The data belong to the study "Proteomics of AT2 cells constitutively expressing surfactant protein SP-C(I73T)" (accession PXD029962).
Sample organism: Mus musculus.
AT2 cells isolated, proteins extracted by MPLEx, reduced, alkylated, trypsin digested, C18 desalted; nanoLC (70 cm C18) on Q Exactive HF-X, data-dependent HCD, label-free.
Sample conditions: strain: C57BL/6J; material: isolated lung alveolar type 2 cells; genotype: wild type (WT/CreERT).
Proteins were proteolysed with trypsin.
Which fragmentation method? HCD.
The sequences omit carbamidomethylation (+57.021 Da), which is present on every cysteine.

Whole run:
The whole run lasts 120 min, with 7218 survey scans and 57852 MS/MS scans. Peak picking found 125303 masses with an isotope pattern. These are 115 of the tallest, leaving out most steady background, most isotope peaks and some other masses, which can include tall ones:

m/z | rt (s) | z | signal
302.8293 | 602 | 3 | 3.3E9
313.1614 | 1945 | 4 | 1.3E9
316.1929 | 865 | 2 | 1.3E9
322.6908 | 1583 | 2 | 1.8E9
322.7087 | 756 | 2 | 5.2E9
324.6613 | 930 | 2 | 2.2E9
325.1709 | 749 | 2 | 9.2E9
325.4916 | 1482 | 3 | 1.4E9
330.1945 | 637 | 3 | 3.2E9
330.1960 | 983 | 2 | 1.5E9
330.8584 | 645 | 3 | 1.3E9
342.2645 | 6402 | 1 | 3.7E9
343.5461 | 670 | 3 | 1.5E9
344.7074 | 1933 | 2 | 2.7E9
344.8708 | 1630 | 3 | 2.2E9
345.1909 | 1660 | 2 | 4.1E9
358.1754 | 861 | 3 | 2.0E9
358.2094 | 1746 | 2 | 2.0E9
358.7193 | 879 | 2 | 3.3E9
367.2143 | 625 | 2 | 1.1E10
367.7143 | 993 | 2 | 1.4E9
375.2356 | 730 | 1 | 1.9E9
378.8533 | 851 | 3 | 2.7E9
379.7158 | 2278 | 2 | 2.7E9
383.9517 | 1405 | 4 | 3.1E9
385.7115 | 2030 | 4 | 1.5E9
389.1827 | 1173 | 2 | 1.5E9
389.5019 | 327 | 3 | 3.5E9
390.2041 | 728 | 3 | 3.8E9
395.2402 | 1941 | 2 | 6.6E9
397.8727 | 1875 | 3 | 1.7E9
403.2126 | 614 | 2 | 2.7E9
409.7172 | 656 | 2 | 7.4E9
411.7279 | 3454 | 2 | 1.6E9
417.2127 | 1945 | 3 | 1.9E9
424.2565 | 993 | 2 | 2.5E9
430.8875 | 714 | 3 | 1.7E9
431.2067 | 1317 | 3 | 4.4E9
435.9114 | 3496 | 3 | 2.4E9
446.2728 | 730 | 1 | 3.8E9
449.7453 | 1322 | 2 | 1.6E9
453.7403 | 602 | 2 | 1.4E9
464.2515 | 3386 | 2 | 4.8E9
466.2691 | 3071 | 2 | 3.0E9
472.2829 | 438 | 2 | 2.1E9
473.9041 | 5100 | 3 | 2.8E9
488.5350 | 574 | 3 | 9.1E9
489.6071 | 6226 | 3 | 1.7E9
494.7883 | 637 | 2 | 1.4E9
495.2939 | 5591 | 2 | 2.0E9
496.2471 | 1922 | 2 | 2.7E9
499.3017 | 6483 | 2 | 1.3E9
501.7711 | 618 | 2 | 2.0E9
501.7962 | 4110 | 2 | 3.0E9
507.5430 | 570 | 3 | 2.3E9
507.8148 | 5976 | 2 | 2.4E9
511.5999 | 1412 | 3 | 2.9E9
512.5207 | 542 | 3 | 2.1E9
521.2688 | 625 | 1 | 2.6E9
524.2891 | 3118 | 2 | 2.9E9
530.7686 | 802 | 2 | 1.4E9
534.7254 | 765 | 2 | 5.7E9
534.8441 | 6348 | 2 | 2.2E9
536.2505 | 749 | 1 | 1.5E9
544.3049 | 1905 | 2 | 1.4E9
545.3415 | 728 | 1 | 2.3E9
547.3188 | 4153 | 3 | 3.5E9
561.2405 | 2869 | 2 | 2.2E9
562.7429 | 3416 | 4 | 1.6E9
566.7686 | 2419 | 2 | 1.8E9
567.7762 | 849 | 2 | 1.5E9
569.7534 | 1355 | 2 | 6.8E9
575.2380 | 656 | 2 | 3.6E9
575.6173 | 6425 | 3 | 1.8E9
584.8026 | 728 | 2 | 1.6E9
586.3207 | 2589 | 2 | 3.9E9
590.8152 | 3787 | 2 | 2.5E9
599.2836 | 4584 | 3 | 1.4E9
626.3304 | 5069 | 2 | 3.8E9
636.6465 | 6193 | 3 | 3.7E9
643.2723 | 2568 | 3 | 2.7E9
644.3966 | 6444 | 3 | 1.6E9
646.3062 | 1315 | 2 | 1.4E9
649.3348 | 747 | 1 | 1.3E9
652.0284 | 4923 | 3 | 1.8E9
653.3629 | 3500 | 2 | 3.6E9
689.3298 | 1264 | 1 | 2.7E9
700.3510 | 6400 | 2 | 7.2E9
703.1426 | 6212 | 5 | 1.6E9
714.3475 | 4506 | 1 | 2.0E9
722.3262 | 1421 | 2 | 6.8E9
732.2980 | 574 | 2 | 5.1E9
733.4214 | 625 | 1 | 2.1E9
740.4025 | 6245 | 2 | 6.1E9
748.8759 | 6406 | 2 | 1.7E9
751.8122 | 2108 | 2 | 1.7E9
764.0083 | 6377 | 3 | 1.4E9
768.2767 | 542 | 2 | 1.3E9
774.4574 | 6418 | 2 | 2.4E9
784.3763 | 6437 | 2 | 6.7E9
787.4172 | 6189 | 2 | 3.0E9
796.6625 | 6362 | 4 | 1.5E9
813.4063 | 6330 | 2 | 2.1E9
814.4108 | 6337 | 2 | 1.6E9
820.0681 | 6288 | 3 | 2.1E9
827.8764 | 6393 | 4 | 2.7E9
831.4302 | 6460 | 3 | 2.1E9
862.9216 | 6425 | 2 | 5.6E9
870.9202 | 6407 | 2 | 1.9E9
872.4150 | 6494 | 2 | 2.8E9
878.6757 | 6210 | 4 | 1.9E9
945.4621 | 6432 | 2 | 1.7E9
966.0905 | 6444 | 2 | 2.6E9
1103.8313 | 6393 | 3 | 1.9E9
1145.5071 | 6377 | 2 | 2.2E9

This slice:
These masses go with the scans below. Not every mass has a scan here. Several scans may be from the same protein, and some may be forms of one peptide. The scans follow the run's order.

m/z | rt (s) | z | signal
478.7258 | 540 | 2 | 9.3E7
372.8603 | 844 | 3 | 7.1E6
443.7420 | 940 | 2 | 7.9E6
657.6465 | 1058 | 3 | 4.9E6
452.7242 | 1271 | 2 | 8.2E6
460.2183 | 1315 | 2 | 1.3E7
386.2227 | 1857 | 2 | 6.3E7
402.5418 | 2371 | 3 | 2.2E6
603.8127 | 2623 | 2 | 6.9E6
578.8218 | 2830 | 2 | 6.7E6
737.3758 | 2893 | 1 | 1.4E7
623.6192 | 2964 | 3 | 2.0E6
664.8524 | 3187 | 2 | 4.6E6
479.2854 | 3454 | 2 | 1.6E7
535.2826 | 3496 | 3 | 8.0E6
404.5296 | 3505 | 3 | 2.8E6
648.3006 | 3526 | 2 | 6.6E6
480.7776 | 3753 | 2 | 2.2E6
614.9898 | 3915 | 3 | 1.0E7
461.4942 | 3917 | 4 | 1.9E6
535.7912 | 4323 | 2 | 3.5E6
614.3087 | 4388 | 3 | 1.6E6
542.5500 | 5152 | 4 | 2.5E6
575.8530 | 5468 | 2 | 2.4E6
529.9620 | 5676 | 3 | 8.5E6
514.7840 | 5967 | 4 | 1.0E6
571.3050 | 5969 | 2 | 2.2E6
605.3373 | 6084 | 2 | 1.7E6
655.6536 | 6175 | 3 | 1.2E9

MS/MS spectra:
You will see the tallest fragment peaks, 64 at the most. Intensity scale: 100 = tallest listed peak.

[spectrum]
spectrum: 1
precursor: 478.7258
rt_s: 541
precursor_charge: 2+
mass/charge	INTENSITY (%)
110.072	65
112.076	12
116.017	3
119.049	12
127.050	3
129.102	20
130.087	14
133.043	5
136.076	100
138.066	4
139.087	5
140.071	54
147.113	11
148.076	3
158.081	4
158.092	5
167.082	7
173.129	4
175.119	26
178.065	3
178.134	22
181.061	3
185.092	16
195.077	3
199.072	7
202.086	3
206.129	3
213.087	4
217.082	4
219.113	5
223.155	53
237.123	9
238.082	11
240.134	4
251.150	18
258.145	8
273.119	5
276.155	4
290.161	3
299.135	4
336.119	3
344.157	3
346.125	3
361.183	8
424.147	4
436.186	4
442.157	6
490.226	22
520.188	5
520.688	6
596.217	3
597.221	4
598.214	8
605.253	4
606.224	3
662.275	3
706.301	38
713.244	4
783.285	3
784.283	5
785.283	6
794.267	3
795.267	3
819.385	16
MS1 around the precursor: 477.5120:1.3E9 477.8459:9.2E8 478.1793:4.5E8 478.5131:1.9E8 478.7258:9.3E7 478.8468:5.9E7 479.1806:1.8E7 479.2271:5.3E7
Annotated peaks:
175.119 y1 +R
361.183 y3 +AD
490.226 y4 +E
605.253 y5 +D
706.301 y6 +T
819.385 y7 +I
251.150 b2 +HI
158.092 y1-NH3
273.119 y2-NH3
344.157 y3-NH3
223.155 a2
346.125 internal-TDE
110.072 Imm-H
Putative peptide: HITDEADR 99%
Source protein: Tropomyosin alpha-4 chain (Tpm4, Q6IRU2)

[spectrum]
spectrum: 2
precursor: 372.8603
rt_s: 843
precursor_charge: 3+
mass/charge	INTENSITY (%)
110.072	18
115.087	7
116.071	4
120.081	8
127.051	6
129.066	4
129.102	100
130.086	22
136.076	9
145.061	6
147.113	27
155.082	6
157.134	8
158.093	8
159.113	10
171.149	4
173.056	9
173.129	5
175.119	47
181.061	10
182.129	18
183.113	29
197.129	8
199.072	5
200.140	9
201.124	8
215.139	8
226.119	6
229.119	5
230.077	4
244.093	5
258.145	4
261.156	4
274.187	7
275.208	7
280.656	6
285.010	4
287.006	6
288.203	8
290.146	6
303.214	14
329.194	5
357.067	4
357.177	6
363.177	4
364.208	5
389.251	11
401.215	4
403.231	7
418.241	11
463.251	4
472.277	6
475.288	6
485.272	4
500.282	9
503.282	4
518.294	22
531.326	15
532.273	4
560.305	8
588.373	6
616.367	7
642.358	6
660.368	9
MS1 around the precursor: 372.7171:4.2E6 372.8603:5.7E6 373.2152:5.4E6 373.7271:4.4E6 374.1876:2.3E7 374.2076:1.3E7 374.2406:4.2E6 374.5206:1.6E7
Annotated peaks:
147.113 y1 +K
303.214 y2 +R
418.241 y3 +D
531.326 y4 +L
660.368 y5 +E
229.119 b2 +ID
129.102 y1-H2O
130.086 y1-NH3
401.215 y3-NH3
642.358 y5-H2O
201.124 a2
258.145 a3
Putative peptide: IDGGNELDRK 99%
Source protein: Lipopolysaccharide-responsive and beige-like anchor protein (Lrba, Q9ESE1)

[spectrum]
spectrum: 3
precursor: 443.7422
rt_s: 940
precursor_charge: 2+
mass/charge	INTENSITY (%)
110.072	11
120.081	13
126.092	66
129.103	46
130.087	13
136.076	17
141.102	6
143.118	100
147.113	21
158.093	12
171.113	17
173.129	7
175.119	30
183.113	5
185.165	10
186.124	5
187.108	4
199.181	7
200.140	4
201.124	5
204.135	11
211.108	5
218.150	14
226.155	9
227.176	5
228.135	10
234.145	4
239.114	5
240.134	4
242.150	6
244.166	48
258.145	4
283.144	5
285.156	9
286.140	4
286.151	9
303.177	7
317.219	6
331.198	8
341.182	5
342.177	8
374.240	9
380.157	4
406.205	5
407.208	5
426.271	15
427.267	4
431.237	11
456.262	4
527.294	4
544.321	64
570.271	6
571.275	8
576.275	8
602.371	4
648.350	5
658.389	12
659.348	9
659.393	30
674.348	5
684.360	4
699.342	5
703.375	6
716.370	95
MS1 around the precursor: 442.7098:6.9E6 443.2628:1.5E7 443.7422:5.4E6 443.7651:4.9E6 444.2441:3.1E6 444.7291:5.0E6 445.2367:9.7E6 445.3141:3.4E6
Annotated peaks:
175.119 y1 +R
303.177 y2 +Q
431.237 y3 +Q
544.321 y4 +L
659.348 y5 +D
716.370 y6 +G
171.113 b2 +AV
228.135 b3 +G
158.093 y1-NH3
286.151 y2-NH3
527.294 y4-NH3
699.342 y6-NH3
143.118 a2
200.140 a3
242.150 internal-LQ
286.140 internal-GDL
Putative peptide: AVGDLQQR 99%
Source protein: Envoplakin (Evpl, Q9D952)

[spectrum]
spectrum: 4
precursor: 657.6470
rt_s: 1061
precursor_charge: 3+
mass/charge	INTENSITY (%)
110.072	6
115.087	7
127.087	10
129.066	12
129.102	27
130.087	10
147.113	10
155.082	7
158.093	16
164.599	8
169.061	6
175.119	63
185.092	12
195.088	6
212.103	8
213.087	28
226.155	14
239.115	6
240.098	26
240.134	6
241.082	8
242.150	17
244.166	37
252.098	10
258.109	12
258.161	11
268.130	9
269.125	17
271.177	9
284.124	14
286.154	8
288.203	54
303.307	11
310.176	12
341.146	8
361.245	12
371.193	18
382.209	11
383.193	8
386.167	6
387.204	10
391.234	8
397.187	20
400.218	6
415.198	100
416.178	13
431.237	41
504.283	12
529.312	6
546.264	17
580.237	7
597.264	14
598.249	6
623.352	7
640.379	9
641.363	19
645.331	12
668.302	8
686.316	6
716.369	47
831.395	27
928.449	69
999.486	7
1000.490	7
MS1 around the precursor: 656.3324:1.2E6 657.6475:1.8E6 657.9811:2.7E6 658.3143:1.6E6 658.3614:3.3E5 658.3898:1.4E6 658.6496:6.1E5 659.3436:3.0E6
Annotated peaks:
175.119 y1 +R
431.237 y3 +QQ
546.264 y4 +D
645.331 y5 +V
716.369 y6 +A
831.395 y7 +D
928.449 y8 +P
999.486 y9 +A
386.167 b3 +QQE
686.316 b6 +QTA
158.093 y1-NH3
286.154 y2-NH3
239.115 b2-H2O
240.098 b2-NH3
597.264 b5-H2O
598.249 b5-NH3
668.302 b6-H2O
284.124 internal-APD
383.193 internal-PDAV
1000.490 y9 13C
Putative peptide: QQEQTAQGTAPDAVDQQR 99%
Source protein: Lipopolysaccharide-responsive and beige-like anchor protein (Lrba, Q9ESE1)

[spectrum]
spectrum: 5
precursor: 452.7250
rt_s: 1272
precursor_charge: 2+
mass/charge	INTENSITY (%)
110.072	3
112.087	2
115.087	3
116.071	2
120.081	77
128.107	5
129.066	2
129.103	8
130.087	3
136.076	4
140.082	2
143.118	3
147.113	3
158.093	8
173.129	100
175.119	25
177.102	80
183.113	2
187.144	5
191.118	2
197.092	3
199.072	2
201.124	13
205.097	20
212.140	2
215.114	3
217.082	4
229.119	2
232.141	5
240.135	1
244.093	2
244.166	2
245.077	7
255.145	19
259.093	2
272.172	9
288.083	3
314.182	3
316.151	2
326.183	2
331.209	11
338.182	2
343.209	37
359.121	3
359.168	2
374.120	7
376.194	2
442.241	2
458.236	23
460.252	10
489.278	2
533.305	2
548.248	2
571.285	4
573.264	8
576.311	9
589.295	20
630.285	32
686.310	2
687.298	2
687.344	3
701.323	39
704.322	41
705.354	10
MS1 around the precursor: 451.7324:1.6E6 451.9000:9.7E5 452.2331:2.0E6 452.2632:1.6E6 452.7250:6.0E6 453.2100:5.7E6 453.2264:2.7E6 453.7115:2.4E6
Annotated peaks:
175.119 y1 +R
232.141 y2 +G
331.209 y3 +V
460.252 y4 +E
589.295 y5 +E
704.322 y6 +D
201.124 b2 +SL
316.151 b3 +D
158.093 y1-NH3
215.114 y2-NH3
314.182 y3-NH3
442.241 y4-H2O
571.285 y5-H2O
686.310 y6-H2O
687.298 y6-NH3
183.113 b2-H2O
173.129 a2
374.120 internal-DEE
112.087 Imm-R-NH3
Putative peptide: SLDEEVGR 99%
Source protein: Envoplakin (Evpl, Q9D952)
Another precursor seems to contribute: SLESINSR, 2+, precursor 453.24. Ions: y3 376.194, y4 489.278, y5 576.311, y6 705.354

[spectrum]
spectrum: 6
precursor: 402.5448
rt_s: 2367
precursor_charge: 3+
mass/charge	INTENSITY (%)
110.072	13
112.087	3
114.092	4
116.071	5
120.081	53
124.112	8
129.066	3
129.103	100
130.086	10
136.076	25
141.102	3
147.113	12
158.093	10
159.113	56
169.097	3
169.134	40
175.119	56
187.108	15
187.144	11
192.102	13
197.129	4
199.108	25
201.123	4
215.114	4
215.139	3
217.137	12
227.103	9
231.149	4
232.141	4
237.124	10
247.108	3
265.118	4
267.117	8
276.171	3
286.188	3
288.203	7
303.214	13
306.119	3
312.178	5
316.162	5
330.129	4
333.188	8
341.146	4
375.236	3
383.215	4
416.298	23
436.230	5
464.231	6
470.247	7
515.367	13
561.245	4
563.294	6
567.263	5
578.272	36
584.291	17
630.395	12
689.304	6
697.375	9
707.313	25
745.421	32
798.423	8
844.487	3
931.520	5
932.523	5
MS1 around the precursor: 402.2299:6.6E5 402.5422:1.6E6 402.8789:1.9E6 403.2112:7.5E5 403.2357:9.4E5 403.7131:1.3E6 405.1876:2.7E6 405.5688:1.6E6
Annotated peaks:
175.119 y1 +R
312.178 y2 +H
383.215 y3 +A
470.247 y4 +S
584.291 y5 +N
697.375 y6 +I
798.423 y7 +T
158.093 y1-NH3
567.263 y5-NH3
217.137 a2
110.072 Imm-H
112.087 Imm-R-NH3
136.076 Imm-Y
Putative peptide: LMYTINSAHR 99%
Source protein: Cilia- and flagella-associated protein 52 (Cfap52, Q5F201)
Another precursor seems to contribute: FKSVDDVIKR, 3+, precursor 402.90. Ions: b2 276.171, y2 303.214, y3 416.298, y4 515.367, y5 630.395, y6 745.421, y7 844.487, y8 931.520

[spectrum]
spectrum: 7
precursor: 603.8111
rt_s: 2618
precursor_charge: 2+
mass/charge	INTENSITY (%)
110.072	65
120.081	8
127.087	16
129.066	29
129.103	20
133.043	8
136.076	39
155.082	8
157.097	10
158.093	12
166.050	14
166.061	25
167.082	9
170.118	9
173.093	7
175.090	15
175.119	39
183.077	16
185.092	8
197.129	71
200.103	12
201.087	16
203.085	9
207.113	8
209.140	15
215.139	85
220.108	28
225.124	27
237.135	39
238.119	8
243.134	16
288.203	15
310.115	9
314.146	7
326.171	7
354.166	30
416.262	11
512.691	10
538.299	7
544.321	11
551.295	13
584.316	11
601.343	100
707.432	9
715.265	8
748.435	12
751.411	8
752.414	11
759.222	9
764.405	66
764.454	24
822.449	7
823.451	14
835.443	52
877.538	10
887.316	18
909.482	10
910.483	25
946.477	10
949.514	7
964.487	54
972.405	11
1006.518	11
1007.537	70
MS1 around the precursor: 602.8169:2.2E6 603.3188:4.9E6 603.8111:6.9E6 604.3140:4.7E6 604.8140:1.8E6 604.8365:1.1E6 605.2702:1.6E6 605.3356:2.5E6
Annotated peaks:
175.119 y1 +R
288.203 y2 +L
416.262 y3 +Q
544.321 y4 +Q
601.343 y5 +G
764.405 y6 +Y
835.443 y7 +A
964.487 y8 +E
243.134 b2 +EI
158.093 y1-NH3
584.316 y5-NH3
946.477 y8-H2O
225.124 b2-H2O
354.166 b3-H2O
215.139 a2
173.093 internal-EA-CO
183.077 internal-EA-H2O
201.087 internal-EA
314.146 internal-GQQ
136.076 Imm-Y
Putative peptide: EIEAYGQQLR 99%
Source protein: Envoplakin (Evpl, Q9D952)

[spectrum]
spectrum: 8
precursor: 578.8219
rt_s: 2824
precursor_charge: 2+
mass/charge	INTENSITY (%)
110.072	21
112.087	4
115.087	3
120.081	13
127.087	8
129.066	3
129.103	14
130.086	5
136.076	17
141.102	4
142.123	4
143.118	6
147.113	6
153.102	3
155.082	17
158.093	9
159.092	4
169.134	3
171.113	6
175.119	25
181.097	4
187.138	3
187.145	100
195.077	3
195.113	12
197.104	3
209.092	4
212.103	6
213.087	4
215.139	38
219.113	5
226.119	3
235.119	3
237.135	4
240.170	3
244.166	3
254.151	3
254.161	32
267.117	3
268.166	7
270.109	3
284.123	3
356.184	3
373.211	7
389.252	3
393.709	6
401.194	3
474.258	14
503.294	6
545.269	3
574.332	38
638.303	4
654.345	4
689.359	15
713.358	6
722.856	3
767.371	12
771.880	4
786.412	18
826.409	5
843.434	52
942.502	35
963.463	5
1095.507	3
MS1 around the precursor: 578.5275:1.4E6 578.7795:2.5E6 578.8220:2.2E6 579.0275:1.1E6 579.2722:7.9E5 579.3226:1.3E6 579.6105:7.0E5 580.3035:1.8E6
Annotated peaks:
175.119 y1 +R
389.252 y3 +TI
503.294 y4 +N
574.332 y5 +A
689.359 y6 +D
786.412 y7 +P
393.709 y7²⁺
843.434 y8 +G
942.502 y9 +V
215.139 b2 +TL
654.345 b7
158.093 y1-NH3
826.409 y8-NH3
187.145 a2
127.087 internal-GP-CO
155.082 internal-GP
213.087 internal-PD
254.151 internal-VGP
270.109 internal-GPD
284.123 internal-PDA
112.087 Imm-R-NH3
Putative peptide: TLVGPDANTIR 99%
Source protein: Envoplakin (Evpl, Q9D952)

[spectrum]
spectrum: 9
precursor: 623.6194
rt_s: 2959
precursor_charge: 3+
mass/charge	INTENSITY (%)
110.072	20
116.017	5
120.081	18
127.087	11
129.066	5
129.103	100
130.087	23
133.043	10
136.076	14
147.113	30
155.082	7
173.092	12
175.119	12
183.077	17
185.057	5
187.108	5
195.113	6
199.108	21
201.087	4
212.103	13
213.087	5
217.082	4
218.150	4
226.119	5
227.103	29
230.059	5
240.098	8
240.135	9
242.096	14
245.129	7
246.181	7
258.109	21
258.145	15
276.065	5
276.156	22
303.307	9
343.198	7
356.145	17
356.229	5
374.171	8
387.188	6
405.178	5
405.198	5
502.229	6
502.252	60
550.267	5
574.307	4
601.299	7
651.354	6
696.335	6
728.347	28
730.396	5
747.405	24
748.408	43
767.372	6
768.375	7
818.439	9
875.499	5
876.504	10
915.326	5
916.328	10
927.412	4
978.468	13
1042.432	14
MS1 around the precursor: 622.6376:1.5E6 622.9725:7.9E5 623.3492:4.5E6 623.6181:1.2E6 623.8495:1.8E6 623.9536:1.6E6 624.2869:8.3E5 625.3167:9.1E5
Annotated peaks:
147.113 y1 +K
276.156 y2 +E
405.198 y3 +E
502.252 y4 +P
728.347 y6 +PE
696.335 b5
767.372 b6 +A
927.412 b7 +C
1042.432 b8 +D
129.103 y1-H2O
130.087 y1-NH3
258.145 y2-H2O
387.188 y3-H2O
550.267 b4-NH3
356.145 internal-EPE
405.178 internal-FQE
120.081 Imm-F
133.043 Imm-C(cam)
136.076 Imm-Y
Putative peptide: KYFQEACDVPEPEEK 99%
Source protein: Ras GTPase-activating-like protein IQGAP2 (Iqgap2, Q3UQ44)

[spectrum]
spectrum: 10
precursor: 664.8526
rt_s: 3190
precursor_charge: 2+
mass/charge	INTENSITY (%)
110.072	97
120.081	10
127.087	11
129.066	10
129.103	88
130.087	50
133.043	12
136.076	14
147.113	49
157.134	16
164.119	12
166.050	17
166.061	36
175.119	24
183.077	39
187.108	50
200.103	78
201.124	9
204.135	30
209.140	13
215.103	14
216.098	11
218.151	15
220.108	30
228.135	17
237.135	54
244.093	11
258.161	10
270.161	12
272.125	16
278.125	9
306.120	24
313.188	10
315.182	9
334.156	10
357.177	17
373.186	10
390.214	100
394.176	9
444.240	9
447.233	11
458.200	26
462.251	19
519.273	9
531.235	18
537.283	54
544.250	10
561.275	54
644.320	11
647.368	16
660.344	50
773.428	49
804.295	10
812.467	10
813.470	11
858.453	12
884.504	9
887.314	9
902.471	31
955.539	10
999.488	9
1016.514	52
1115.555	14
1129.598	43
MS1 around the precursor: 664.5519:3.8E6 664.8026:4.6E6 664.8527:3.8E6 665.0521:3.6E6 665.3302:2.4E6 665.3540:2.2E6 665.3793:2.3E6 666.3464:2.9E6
Annotated peaks:
175.119 y1 +R
447.233 y4 +TNG
561.275 y5 +N
660.344 y6 +V
773.428 y7 +L
902.471 y8 +E
1016.514 y9 +N
1129.598 y10 +L
200.103 b2 +AQ
313.188 b3 +L
544.250 y5-NH3
999.488 y9-NH3
183.077 b2-NH3
357.177 internal-LNE
Putative peptide: AQLNELVNTNGR 99%
Source protein: Envoplakin (Evpl, Q9D952)

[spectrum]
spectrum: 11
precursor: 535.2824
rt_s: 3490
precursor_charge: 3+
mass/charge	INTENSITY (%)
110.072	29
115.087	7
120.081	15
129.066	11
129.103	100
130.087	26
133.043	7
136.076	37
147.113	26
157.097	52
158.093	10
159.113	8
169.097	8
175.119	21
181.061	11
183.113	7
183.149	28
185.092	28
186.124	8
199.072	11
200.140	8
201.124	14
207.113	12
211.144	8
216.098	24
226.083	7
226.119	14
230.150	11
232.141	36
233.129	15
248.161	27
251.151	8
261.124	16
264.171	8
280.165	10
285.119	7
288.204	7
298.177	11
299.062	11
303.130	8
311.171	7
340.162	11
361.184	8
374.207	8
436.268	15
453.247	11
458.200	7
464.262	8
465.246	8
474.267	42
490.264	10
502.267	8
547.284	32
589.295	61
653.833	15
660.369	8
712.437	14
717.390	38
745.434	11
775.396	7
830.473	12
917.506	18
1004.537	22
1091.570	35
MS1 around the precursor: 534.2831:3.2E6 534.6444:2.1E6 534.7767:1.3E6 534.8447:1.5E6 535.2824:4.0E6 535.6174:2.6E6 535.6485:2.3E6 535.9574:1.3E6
Annotated peaks:
175.119 y1 +R
232.141 y2 +G
361.184 y3 +E
474.267 y4 +L
589.295 y5 +D
717.390 y6 +K
830.473 y7 +L
917.506 y8 +S
1004.537 y9 +S
1091.570 y10 +S
653.833 y12²⁺ +SQ
185.092 b2 +SP
298.177 b3 +L
158.093 y1-NH3
280.165 b3-H2O
157.097 a2
285.119 internal-SQS-H2O
303.130 internal-SQS
Putative peptide: SPLSQSSSLKDLEGR 99%
Source protein: Envoplakin (Evpl, Q9D952)

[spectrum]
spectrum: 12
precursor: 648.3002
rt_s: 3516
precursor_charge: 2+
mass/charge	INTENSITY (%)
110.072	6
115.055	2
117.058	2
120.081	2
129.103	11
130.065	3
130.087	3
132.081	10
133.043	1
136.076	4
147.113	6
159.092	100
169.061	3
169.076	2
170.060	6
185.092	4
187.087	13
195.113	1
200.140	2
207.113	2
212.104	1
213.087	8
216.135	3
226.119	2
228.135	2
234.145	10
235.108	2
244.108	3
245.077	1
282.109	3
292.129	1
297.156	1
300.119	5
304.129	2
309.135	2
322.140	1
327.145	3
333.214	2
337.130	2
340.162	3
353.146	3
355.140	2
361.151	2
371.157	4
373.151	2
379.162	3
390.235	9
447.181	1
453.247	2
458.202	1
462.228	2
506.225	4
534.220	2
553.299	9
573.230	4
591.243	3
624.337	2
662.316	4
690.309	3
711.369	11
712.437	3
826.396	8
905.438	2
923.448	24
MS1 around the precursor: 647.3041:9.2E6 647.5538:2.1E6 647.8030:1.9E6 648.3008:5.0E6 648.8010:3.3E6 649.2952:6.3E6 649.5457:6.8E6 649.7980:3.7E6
Annotated peaks:
147.113 y1 +K
234.145 y2 +S
333.214 y3 +V
390.235 y4 +G
553.299 y5 +Y
624.337 y6 +A
711.369 y7 +S
826.396 y8 +D
923.448 y9 +P
462.228 y9²⁺
373.151 b3 +EGW
129.103 y1-H2O
130.087 y1-NH3
216.135 y2-H2O
905.438 y9-H2O
169.061 b2-H2O
355.140 b3-H2O
185.092 internal-PD-CO
207.113 internal-AY-CO
213.087 internal-PD
235.108 internal-AY
244.108 internal-GW
282.109 internal-PDS-H2O
292.129 internal-AYG
300.119 internal-PDS
304.129 internal-SAY-H2O
322.140 internal-SAY
371.157 internal-PDSA
379.162 internal-SAYG
534.220 internal-PDSAY
591.243 internal-PDSAYG
136.076 Imm-Y
159.092 Imm-W
Putative peptide: EGWPDSAYGVSK 99%
Source protein: Carbonyl reductase [NADPH] 3 (Cbr3, Q8K354)

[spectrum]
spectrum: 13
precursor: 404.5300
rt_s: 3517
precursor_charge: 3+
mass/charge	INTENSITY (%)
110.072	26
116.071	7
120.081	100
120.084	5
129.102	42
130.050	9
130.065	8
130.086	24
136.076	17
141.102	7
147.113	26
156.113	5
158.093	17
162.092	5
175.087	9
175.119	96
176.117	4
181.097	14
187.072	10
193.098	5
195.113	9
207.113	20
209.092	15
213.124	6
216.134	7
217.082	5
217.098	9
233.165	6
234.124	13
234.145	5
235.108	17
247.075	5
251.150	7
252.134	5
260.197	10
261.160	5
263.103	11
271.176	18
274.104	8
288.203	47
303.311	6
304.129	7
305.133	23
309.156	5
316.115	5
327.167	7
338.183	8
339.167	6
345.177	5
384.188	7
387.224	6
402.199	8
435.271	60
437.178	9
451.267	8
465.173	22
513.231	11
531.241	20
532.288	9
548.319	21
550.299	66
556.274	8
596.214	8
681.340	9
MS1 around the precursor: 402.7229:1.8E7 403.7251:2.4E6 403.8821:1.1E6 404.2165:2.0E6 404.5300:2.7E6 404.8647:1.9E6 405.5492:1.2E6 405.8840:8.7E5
Annotated peaks:
175.119 y1 +R
288.203 y2 +L
435.271 y3 +F
550.299 y4 +D
681.340 y5 +M
216.134 b2 +KS
345.177 b3 +E
402.199 b4 +G
531.241 b5 +E
158.093 y1-NH3
271.176 y2-NH3
532.288 y4-H2O
327.167 b3-H2O
384.188 b4-H2O
513.231 b5-H2O
187.072 internal-EG
217.082 internal-SE
233.165 internal-FL-CO
235.108 internal-DF-CO
247.075 internal-MD
261.160 internal-FL
263.103 internal-DF
274.104 internal-SEG
316.115 internal-EGE
120.081 Imm-F
Putative peptide: KSEGEMDFLR 99%
Source protein: Eukaryotic translation initiation factor 3 subunit L (Eif3l, Q8QZY1)

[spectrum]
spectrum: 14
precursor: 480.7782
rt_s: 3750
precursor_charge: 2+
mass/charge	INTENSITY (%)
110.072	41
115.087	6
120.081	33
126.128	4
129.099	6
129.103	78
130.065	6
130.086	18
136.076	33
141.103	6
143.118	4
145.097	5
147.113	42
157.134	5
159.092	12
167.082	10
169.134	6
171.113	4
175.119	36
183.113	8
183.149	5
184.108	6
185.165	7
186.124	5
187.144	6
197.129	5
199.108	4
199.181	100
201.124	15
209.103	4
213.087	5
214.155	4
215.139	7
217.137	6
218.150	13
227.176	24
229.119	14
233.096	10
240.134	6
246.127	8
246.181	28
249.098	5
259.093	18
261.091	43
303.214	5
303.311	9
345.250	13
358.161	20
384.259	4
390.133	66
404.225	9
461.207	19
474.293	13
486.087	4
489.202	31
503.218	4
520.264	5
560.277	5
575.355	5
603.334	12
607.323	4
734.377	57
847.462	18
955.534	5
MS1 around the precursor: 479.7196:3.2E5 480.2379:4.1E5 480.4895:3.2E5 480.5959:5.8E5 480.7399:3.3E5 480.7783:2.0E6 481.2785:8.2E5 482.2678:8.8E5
Annotated peaks:
147.113 y1 +K
246.181 y2 +V
345.250 y3 +V
474.293 y4 +E
603.334 y5 +E
734.377 y6 +M
847.462 y7 +I
227.176 b2 +II
129.103 y1-H2O
130.086 y1-NH3
199.181 a2
358.161 internal-EEV
390.133 internal-MEE
489.202 internal-MEEV
503.218 internal-IMEE
Putative peptide: IIMEEVVK 99%
Source protein: Envoplakin (Evpl, Q9D952)

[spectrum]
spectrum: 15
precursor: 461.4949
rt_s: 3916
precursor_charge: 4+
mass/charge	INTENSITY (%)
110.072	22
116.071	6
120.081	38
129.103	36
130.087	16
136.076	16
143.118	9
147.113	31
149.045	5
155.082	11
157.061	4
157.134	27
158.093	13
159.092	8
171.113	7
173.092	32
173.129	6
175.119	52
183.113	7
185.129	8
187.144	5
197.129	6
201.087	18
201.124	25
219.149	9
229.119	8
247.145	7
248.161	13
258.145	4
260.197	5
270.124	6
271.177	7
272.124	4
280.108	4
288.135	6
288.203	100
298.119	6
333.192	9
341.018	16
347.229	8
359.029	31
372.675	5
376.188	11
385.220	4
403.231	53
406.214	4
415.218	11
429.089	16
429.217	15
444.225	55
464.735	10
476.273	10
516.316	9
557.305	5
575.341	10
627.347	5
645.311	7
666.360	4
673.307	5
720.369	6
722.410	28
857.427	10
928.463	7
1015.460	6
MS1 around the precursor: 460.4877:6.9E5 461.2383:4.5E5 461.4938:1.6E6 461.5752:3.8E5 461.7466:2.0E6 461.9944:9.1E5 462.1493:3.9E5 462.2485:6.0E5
Annotated peaks:
175.119 y1 +R
288.203 y2 +L
403.231 y3 +D
516.316 y4 +L
185.129 b2 +AL
557.305 b5 +TDR
720.369 b6 +Y
857.427 b7 +H
429.217 b7²⁺
928.463 b8 +A
464.735 b8²⁺
158.093 y1-NH3
271.177 y2-NH3
385.220 y3-H2O
627.347 y5-NH3
157.134 a2
272.124 internal-VGD
110.072 Imm-H
136.076 Imm-Y
Putative peptide: ALTDRYHAVGDQLDLR 99%
Source protein: Envoplakin (Evpl, Q9D952)

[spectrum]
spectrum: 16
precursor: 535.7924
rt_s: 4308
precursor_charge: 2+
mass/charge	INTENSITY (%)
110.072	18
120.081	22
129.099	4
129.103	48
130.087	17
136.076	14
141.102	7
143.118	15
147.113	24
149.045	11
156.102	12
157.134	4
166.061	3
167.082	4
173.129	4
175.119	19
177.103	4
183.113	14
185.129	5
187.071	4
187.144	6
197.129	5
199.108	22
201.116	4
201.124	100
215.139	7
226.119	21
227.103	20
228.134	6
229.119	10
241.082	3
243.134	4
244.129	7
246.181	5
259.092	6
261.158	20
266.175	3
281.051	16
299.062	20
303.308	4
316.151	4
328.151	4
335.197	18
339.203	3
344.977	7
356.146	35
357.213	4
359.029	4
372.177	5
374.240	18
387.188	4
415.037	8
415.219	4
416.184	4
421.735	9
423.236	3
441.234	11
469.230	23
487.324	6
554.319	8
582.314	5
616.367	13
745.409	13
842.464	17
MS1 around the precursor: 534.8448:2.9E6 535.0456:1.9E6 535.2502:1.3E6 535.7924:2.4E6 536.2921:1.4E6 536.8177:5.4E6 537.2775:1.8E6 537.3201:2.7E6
Annotated peaks:
147.113 y1 +K
261.158 y2 +N
374.240 y3 +L
487.324 y4 +I
616.367 y5 +E
745.409 y6 +E
842.464 y7 +P
421.735 y7²⁺
229.119 b2 +DI
129.103 y1-H2O
130.087 y1-NH3
244.129 y2-NH3
357.213 y3-NH3
201.124 a2
356.146 internal-PEE
372.177 internal-EEI
469.230 internal-IPEE
582.314 internal-PEEIL
Putative peptide: DIPEEILNK 99%
Source protein: Sulfotransferase 1 family member D1 (Sult1d1, Q3UZZ6)

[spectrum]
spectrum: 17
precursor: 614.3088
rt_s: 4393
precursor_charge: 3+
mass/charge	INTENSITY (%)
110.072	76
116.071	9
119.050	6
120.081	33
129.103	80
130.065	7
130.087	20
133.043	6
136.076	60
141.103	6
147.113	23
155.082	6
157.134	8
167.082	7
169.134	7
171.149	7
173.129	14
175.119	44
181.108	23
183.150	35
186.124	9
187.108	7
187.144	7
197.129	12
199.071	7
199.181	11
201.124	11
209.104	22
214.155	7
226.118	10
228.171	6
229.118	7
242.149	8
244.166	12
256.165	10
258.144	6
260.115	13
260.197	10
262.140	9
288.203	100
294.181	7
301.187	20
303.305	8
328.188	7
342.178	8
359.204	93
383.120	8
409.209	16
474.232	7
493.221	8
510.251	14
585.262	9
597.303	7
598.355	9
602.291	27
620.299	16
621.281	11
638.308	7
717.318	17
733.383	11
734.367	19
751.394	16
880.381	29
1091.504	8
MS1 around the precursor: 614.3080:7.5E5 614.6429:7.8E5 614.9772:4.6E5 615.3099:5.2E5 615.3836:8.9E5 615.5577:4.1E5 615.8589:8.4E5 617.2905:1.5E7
Annotated peaks:
175.119 y1 +R
359.204 y3 +PS
474.232 y4 +D
602.291 y5 +Q
717.318 y6 +D
880.381 y7 +Y
242.149 b2 +QL
510.251 b4 +MH
638.308 b5 +Q
751.394 b6 +L
342.178 y3-NH3
585.262 y5-NH3
493.221 b4-NH3
620.299 b5-H2O
621.281 b5-NH3
733.383 b6-H2O
734.367 b6-NH3
214.155 a2
110.072 Imm-H
136.076 Imm-Y
Putative peptide: QLMHQLPIYDQDPSR 99%
Source protein: LIM and cysteine-rich domains protein 1 (Lmcd1, Q8VEE1)

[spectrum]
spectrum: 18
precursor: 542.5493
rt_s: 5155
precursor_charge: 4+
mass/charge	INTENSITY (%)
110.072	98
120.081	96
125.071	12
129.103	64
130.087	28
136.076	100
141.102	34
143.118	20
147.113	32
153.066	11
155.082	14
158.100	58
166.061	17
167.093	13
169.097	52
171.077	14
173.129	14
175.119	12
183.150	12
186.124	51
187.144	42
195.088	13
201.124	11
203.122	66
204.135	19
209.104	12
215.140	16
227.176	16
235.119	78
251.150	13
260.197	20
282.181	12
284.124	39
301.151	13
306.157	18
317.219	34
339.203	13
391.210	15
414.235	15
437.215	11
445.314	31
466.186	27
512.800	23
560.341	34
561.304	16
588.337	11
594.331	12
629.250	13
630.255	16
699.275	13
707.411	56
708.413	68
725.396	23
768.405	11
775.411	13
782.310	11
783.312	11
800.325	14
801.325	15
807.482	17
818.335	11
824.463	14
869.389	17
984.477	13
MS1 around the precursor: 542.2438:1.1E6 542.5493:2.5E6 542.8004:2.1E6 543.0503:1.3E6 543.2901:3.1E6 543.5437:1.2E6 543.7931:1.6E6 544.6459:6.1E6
Annotated peaks:
147.113 y1 +K
260.197 y2 +L
588.337 y5 +QEA
725.396 y6 +H
824.463 y7 +V
129.103 y1-H2O
130.087 y1-NH3
203.122 a2
110.072 Imm-H
Putative peptide: MVELGHPAIGPIQVHQEALK 90%
Source protein: Envoplakin (Evpl, Q9D952)

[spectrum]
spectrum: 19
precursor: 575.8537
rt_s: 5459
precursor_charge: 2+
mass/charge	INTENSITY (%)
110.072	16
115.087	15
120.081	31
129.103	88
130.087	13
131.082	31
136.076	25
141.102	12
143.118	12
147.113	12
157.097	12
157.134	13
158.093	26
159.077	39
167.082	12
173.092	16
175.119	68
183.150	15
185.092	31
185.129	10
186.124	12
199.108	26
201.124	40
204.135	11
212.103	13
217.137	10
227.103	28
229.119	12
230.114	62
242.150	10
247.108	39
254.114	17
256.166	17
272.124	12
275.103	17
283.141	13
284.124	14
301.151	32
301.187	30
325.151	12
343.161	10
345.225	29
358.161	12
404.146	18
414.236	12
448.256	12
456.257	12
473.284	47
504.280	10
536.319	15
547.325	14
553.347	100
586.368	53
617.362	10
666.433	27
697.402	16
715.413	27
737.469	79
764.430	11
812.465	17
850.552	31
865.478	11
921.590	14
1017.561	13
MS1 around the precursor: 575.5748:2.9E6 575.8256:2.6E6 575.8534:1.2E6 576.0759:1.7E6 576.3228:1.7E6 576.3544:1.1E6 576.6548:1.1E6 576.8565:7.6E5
Annotated peaks:
175.119 y1 +R
553.347 y5
666.433 y6 +L
737.469 y7 +A
850.552 y8 +I
921.590 y9 +A
159.077 b2 +SA
230.114 b3 +A
301.151 b4 +A
414.236 b5 +I
158.093 y1-NH3
536.319 y5-NH3
212.103 b3-H2O
283.141 b4-H2O
131.082 a2
256.166 internal-AAI
Putative peptide: SAAAIALPPIAR 99%
Source protein: Lipopolysaccharide-responsive and beige-like anchor protein (Lrba, Q9ESE1)
Another precursor seems to contribute: KYGVVLDEIKPSSAPELQAVR, 4+, precursor 575.57. Ions: y3 345.225, b4 448.256, y4 473.284, b5 547.325, y5 586.368, y6 715.413, y7 812.465, b9 1017.561

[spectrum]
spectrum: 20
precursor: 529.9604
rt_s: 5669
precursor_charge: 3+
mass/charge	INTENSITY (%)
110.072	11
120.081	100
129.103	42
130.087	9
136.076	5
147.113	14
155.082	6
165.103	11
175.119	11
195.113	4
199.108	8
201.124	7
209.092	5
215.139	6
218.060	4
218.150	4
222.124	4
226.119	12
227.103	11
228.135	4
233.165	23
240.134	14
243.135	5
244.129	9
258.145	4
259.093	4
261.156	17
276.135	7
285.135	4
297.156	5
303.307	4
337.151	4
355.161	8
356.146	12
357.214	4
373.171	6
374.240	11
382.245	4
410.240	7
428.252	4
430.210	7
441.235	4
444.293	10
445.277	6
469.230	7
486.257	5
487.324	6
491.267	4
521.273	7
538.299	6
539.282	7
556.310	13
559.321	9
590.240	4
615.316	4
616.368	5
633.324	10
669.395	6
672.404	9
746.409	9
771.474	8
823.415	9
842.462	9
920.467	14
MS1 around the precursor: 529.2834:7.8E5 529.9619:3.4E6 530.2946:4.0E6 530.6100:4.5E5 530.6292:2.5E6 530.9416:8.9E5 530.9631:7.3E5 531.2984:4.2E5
Relative to scan 16, this peptide measures about 517.29 Da heavier. The peaks in common include that scan's y1, y3, y4, y5 and y7. Moved by the same mass: scan 16's b2 to 746.409 (b6 here).
Annotated peaks:
147.113 y1 +K
374.240 y3 +LN
487.324 y4 +I
616.368 y5 +E
842.462 y7 +PE
633.324 b5
746.409 b6 +I
129.103 y1-H2O
130.087 y1-NH3
244.129 y2-NH3
357.214 y3-NH3
615.316 b5-H2O
233.165 a2
355.161 internal-EKD-H2O
356.146 internal-PEE
373.171 internal-EKD
469.230 internal-IPEE
486.257 internal-LEKD
120.081 Imm-F
Putative peptide: FLEKDIPEEILNK 99%
Source protein: Sulfotransferase 1 family member D1 (Sult1d1, Q3UZZ6)
Another precursor seems to contribute: KGLEQIPGFQCLAK, 3+, precursor 530.30. Ions: y2 218.150, b4 428.252, y4 491.267, b5 556.310, b6 669.395, y7 823.415, y8 920.467

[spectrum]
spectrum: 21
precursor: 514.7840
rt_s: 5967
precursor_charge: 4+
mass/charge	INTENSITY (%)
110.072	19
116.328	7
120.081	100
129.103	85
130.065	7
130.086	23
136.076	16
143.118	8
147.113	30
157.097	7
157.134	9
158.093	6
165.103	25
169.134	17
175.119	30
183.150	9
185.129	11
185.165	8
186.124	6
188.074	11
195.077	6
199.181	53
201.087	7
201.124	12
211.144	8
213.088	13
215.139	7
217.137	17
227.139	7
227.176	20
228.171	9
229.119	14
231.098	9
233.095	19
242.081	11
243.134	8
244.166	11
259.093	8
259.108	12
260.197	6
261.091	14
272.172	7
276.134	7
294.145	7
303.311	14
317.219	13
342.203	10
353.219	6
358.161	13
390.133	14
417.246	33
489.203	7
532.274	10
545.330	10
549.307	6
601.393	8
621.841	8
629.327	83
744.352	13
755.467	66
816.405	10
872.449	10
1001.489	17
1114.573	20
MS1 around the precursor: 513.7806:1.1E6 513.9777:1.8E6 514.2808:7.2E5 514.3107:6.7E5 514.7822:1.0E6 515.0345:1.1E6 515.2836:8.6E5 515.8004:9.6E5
Annotated peaks:
175.119 y1 +R
417.246 y3 +LE
532.274 y4 +D
629.327 y5 +P
744.352 y6 +D
872.449 y7 +K
1001.489 y8 +E
1114.573 y9 +L
621.841 y10²⁺ +K
227.176 b2 +II
158.093 y1-NH3
199.181 a2
358.161 internal-EEV
390.133 internal-MEE
489.203 internal-MEEV
Putative peptide: IIMEEVVKLEKDPDLER 99%
Source protein: Envoplakin (Evpl, Q9D952)

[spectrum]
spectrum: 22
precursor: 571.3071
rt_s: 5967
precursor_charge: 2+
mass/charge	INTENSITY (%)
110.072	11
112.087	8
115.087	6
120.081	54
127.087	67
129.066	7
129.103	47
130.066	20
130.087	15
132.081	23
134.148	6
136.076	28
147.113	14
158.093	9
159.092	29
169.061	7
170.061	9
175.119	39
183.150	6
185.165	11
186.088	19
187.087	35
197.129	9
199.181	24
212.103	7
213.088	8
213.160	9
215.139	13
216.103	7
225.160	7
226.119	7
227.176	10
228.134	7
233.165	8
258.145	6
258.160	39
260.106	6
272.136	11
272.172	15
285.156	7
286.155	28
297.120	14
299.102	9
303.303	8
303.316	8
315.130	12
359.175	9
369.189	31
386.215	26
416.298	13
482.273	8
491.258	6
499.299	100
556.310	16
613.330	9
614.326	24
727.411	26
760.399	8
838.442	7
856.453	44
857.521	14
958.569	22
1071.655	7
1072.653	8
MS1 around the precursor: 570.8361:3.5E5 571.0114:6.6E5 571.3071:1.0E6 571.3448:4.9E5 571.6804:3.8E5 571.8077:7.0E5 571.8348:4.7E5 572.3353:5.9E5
Annotated peaks:
175.119 y1 +R
386.215 y3 +PN
499.299 y4 +L
614.326 y5 +D
727.411 y6 +L
856.453 y7 +E
286.155 b2 +VW
158.093 y1-NH3
272.136 y2-NH3
369.189 y3-NH3
482.273 y4-NH3
838.442 y7-H2O
258.160 a2
112.087 Imm-R-NH3
159.092 Imm-W
Putative peptide: VWELDLPNR 99%
Source protein: Cilia- and flagella-associated protein 52 (Cfap52, Q5F201)

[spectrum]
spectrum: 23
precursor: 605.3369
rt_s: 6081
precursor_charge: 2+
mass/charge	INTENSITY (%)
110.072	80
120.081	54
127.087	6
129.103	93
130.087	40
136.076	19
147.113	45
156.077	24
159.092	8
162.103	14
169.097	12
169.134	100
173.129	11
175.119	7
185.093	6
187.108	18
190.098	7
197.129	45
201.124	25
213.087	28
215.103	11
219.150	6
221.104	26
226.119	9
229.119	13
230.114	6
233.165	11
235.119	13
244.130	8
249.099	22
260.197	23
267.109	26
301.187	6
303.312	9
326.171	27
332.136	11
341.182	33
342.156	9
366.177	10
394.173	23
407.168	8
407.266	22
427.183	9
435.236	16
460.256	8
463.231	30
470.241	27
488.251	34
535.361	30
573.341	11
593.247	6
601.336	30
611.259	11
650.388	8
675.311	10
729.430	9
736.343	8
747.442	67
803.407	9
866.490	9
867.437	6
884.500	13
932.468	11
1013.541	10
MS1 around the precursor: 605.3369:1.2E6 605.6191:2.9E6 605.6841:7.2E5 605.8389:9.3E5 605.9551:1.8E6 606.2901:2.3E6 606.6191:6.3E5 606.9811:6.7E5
Annotated peaks:
147.113 y1 +K
260.197 y2 +L
407.266 y3 +F
535.361 y4 +K
650.388 y5 +D
747.442 y6 +P
884.500 y7 +H
1013.541 y8 +E
197.129 b2 +PV
326.171 b3 +E
463.231 b4 +H
675.311 b6 +PD
803.407 b7 +K
129.103 y1-H2O
130.087 y1-NH3
729.430 y6-H2O
866.490 y7-H2O
932.468 b8-H2O
169.134 a2
435.236 a4
185.093 internal-PD-CO
201.124 internal-VE-CO
213.087 internal-PD
229.119 internal-VE
235.119 internal-HP
244.130 internal-DK
249.099 internal-EH-H2O
267.109 internal-EH
341.182 internal-PDK
366.177 internal-VEH
488.251 internal-PDKF
601.336 internal-PDKFL
110.072 Imm-H
120.081 Imm-F
Putative peptide: PVEHPDKFLK 99%
Source protein: Transitional endoplasmic reticulum ATPase (Vcp, Q01853)

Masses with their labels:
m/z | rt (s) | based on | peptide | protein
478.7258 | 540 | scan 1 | HITDEADR | Tpm4
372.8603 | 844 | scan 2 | IDGGNELDRK | Lrba
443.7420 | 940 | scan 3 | AVGDLQQR | Evpl
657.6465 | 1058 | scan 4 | QQEQTAQGTAPDAVDQQR | Lrba
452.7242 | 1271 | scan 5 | SLDEEVGR | Evpl
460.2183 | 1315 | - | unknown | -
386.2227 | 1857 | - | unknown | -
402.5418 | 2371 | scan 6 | LMYTINSAHR | Cfap52
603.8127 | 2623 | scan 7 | EIEAYGQQLR | Evpl
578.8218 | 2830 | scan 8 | TLVGPDANTIR | Evpl
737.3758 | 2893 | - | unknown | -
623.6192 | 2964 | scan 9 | KYFQEACDVPEPEEK | Iqgap2
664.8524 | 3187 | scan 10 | AQLNELVNTNGR | Evpl
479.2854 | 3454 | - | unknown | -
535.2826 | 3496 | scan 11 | SPLSQSSSLKDLEGR | Evpl
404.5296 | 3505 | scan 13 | KSEGEMDFLR | Eif3l
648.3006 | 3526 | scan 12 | EGWPDSAYGVSK | Cbr3
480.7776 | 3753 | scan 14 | IIMEEVVK | Evpl
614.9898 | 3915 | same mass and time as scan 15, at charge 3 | ALTDRYHAVGDQLDLR | Evpl
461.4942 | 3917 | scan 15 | ALTDRYHAVGDQLDLR | Evpl
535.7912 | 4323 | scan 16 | DIPEEILNK | Sult1d1
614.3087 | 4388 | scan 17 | QLMHQLPIYDQDPSR | Lmcd1
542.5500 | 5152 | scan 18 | MVELGHPAIGPIQVHQEALK | Evpl
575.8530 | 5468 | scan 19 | SAAAIALPPIAR | Lrba
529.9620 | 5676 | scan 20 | FLEKDIPEEILNK | Sult1d1
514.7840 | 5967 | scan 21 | IIMEEVVKLEKDPDLER | Evpl
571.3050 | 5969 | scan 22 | VWELDLPNR | Cfap52
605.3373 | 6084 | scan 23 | PVEHPDKFLK | Vcp
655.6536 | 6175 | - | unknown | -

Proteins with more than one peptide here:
- Scans 2, 4 and 19: 3 peptides of Lipopolysaccharide-responsive and beige-like anchor protein (Lrba, Q9ESE1). These scans cover residues 213-224, 1276-1293 and 1659-1668 of its 2856 residues.
- Scans 3, 5, 7, 8, 10, 11, 14, 15, 18 and 21: 10 peptides of Envoplakin (Evpl, Q9D952). These scans cover residues 188-208, 293-312, 391-398, 551-565, 726-741, 1276-1287, 1395-1402 and 1461-1477 of its 2035 residues.
- Scans 6 and 22: 2 peptides of Cilia- and flagella-associated protein 52 (Cfap52, Q5F201). These scans cover residues 184-192 and 408-417 of its 620 residues.
- Scans 16 and 20: 2 peptides of Sulfotransferase 1 family member D1 (Sult1d1, Q3UZZ6). These scans cover residues 210-222 of its 295 residues.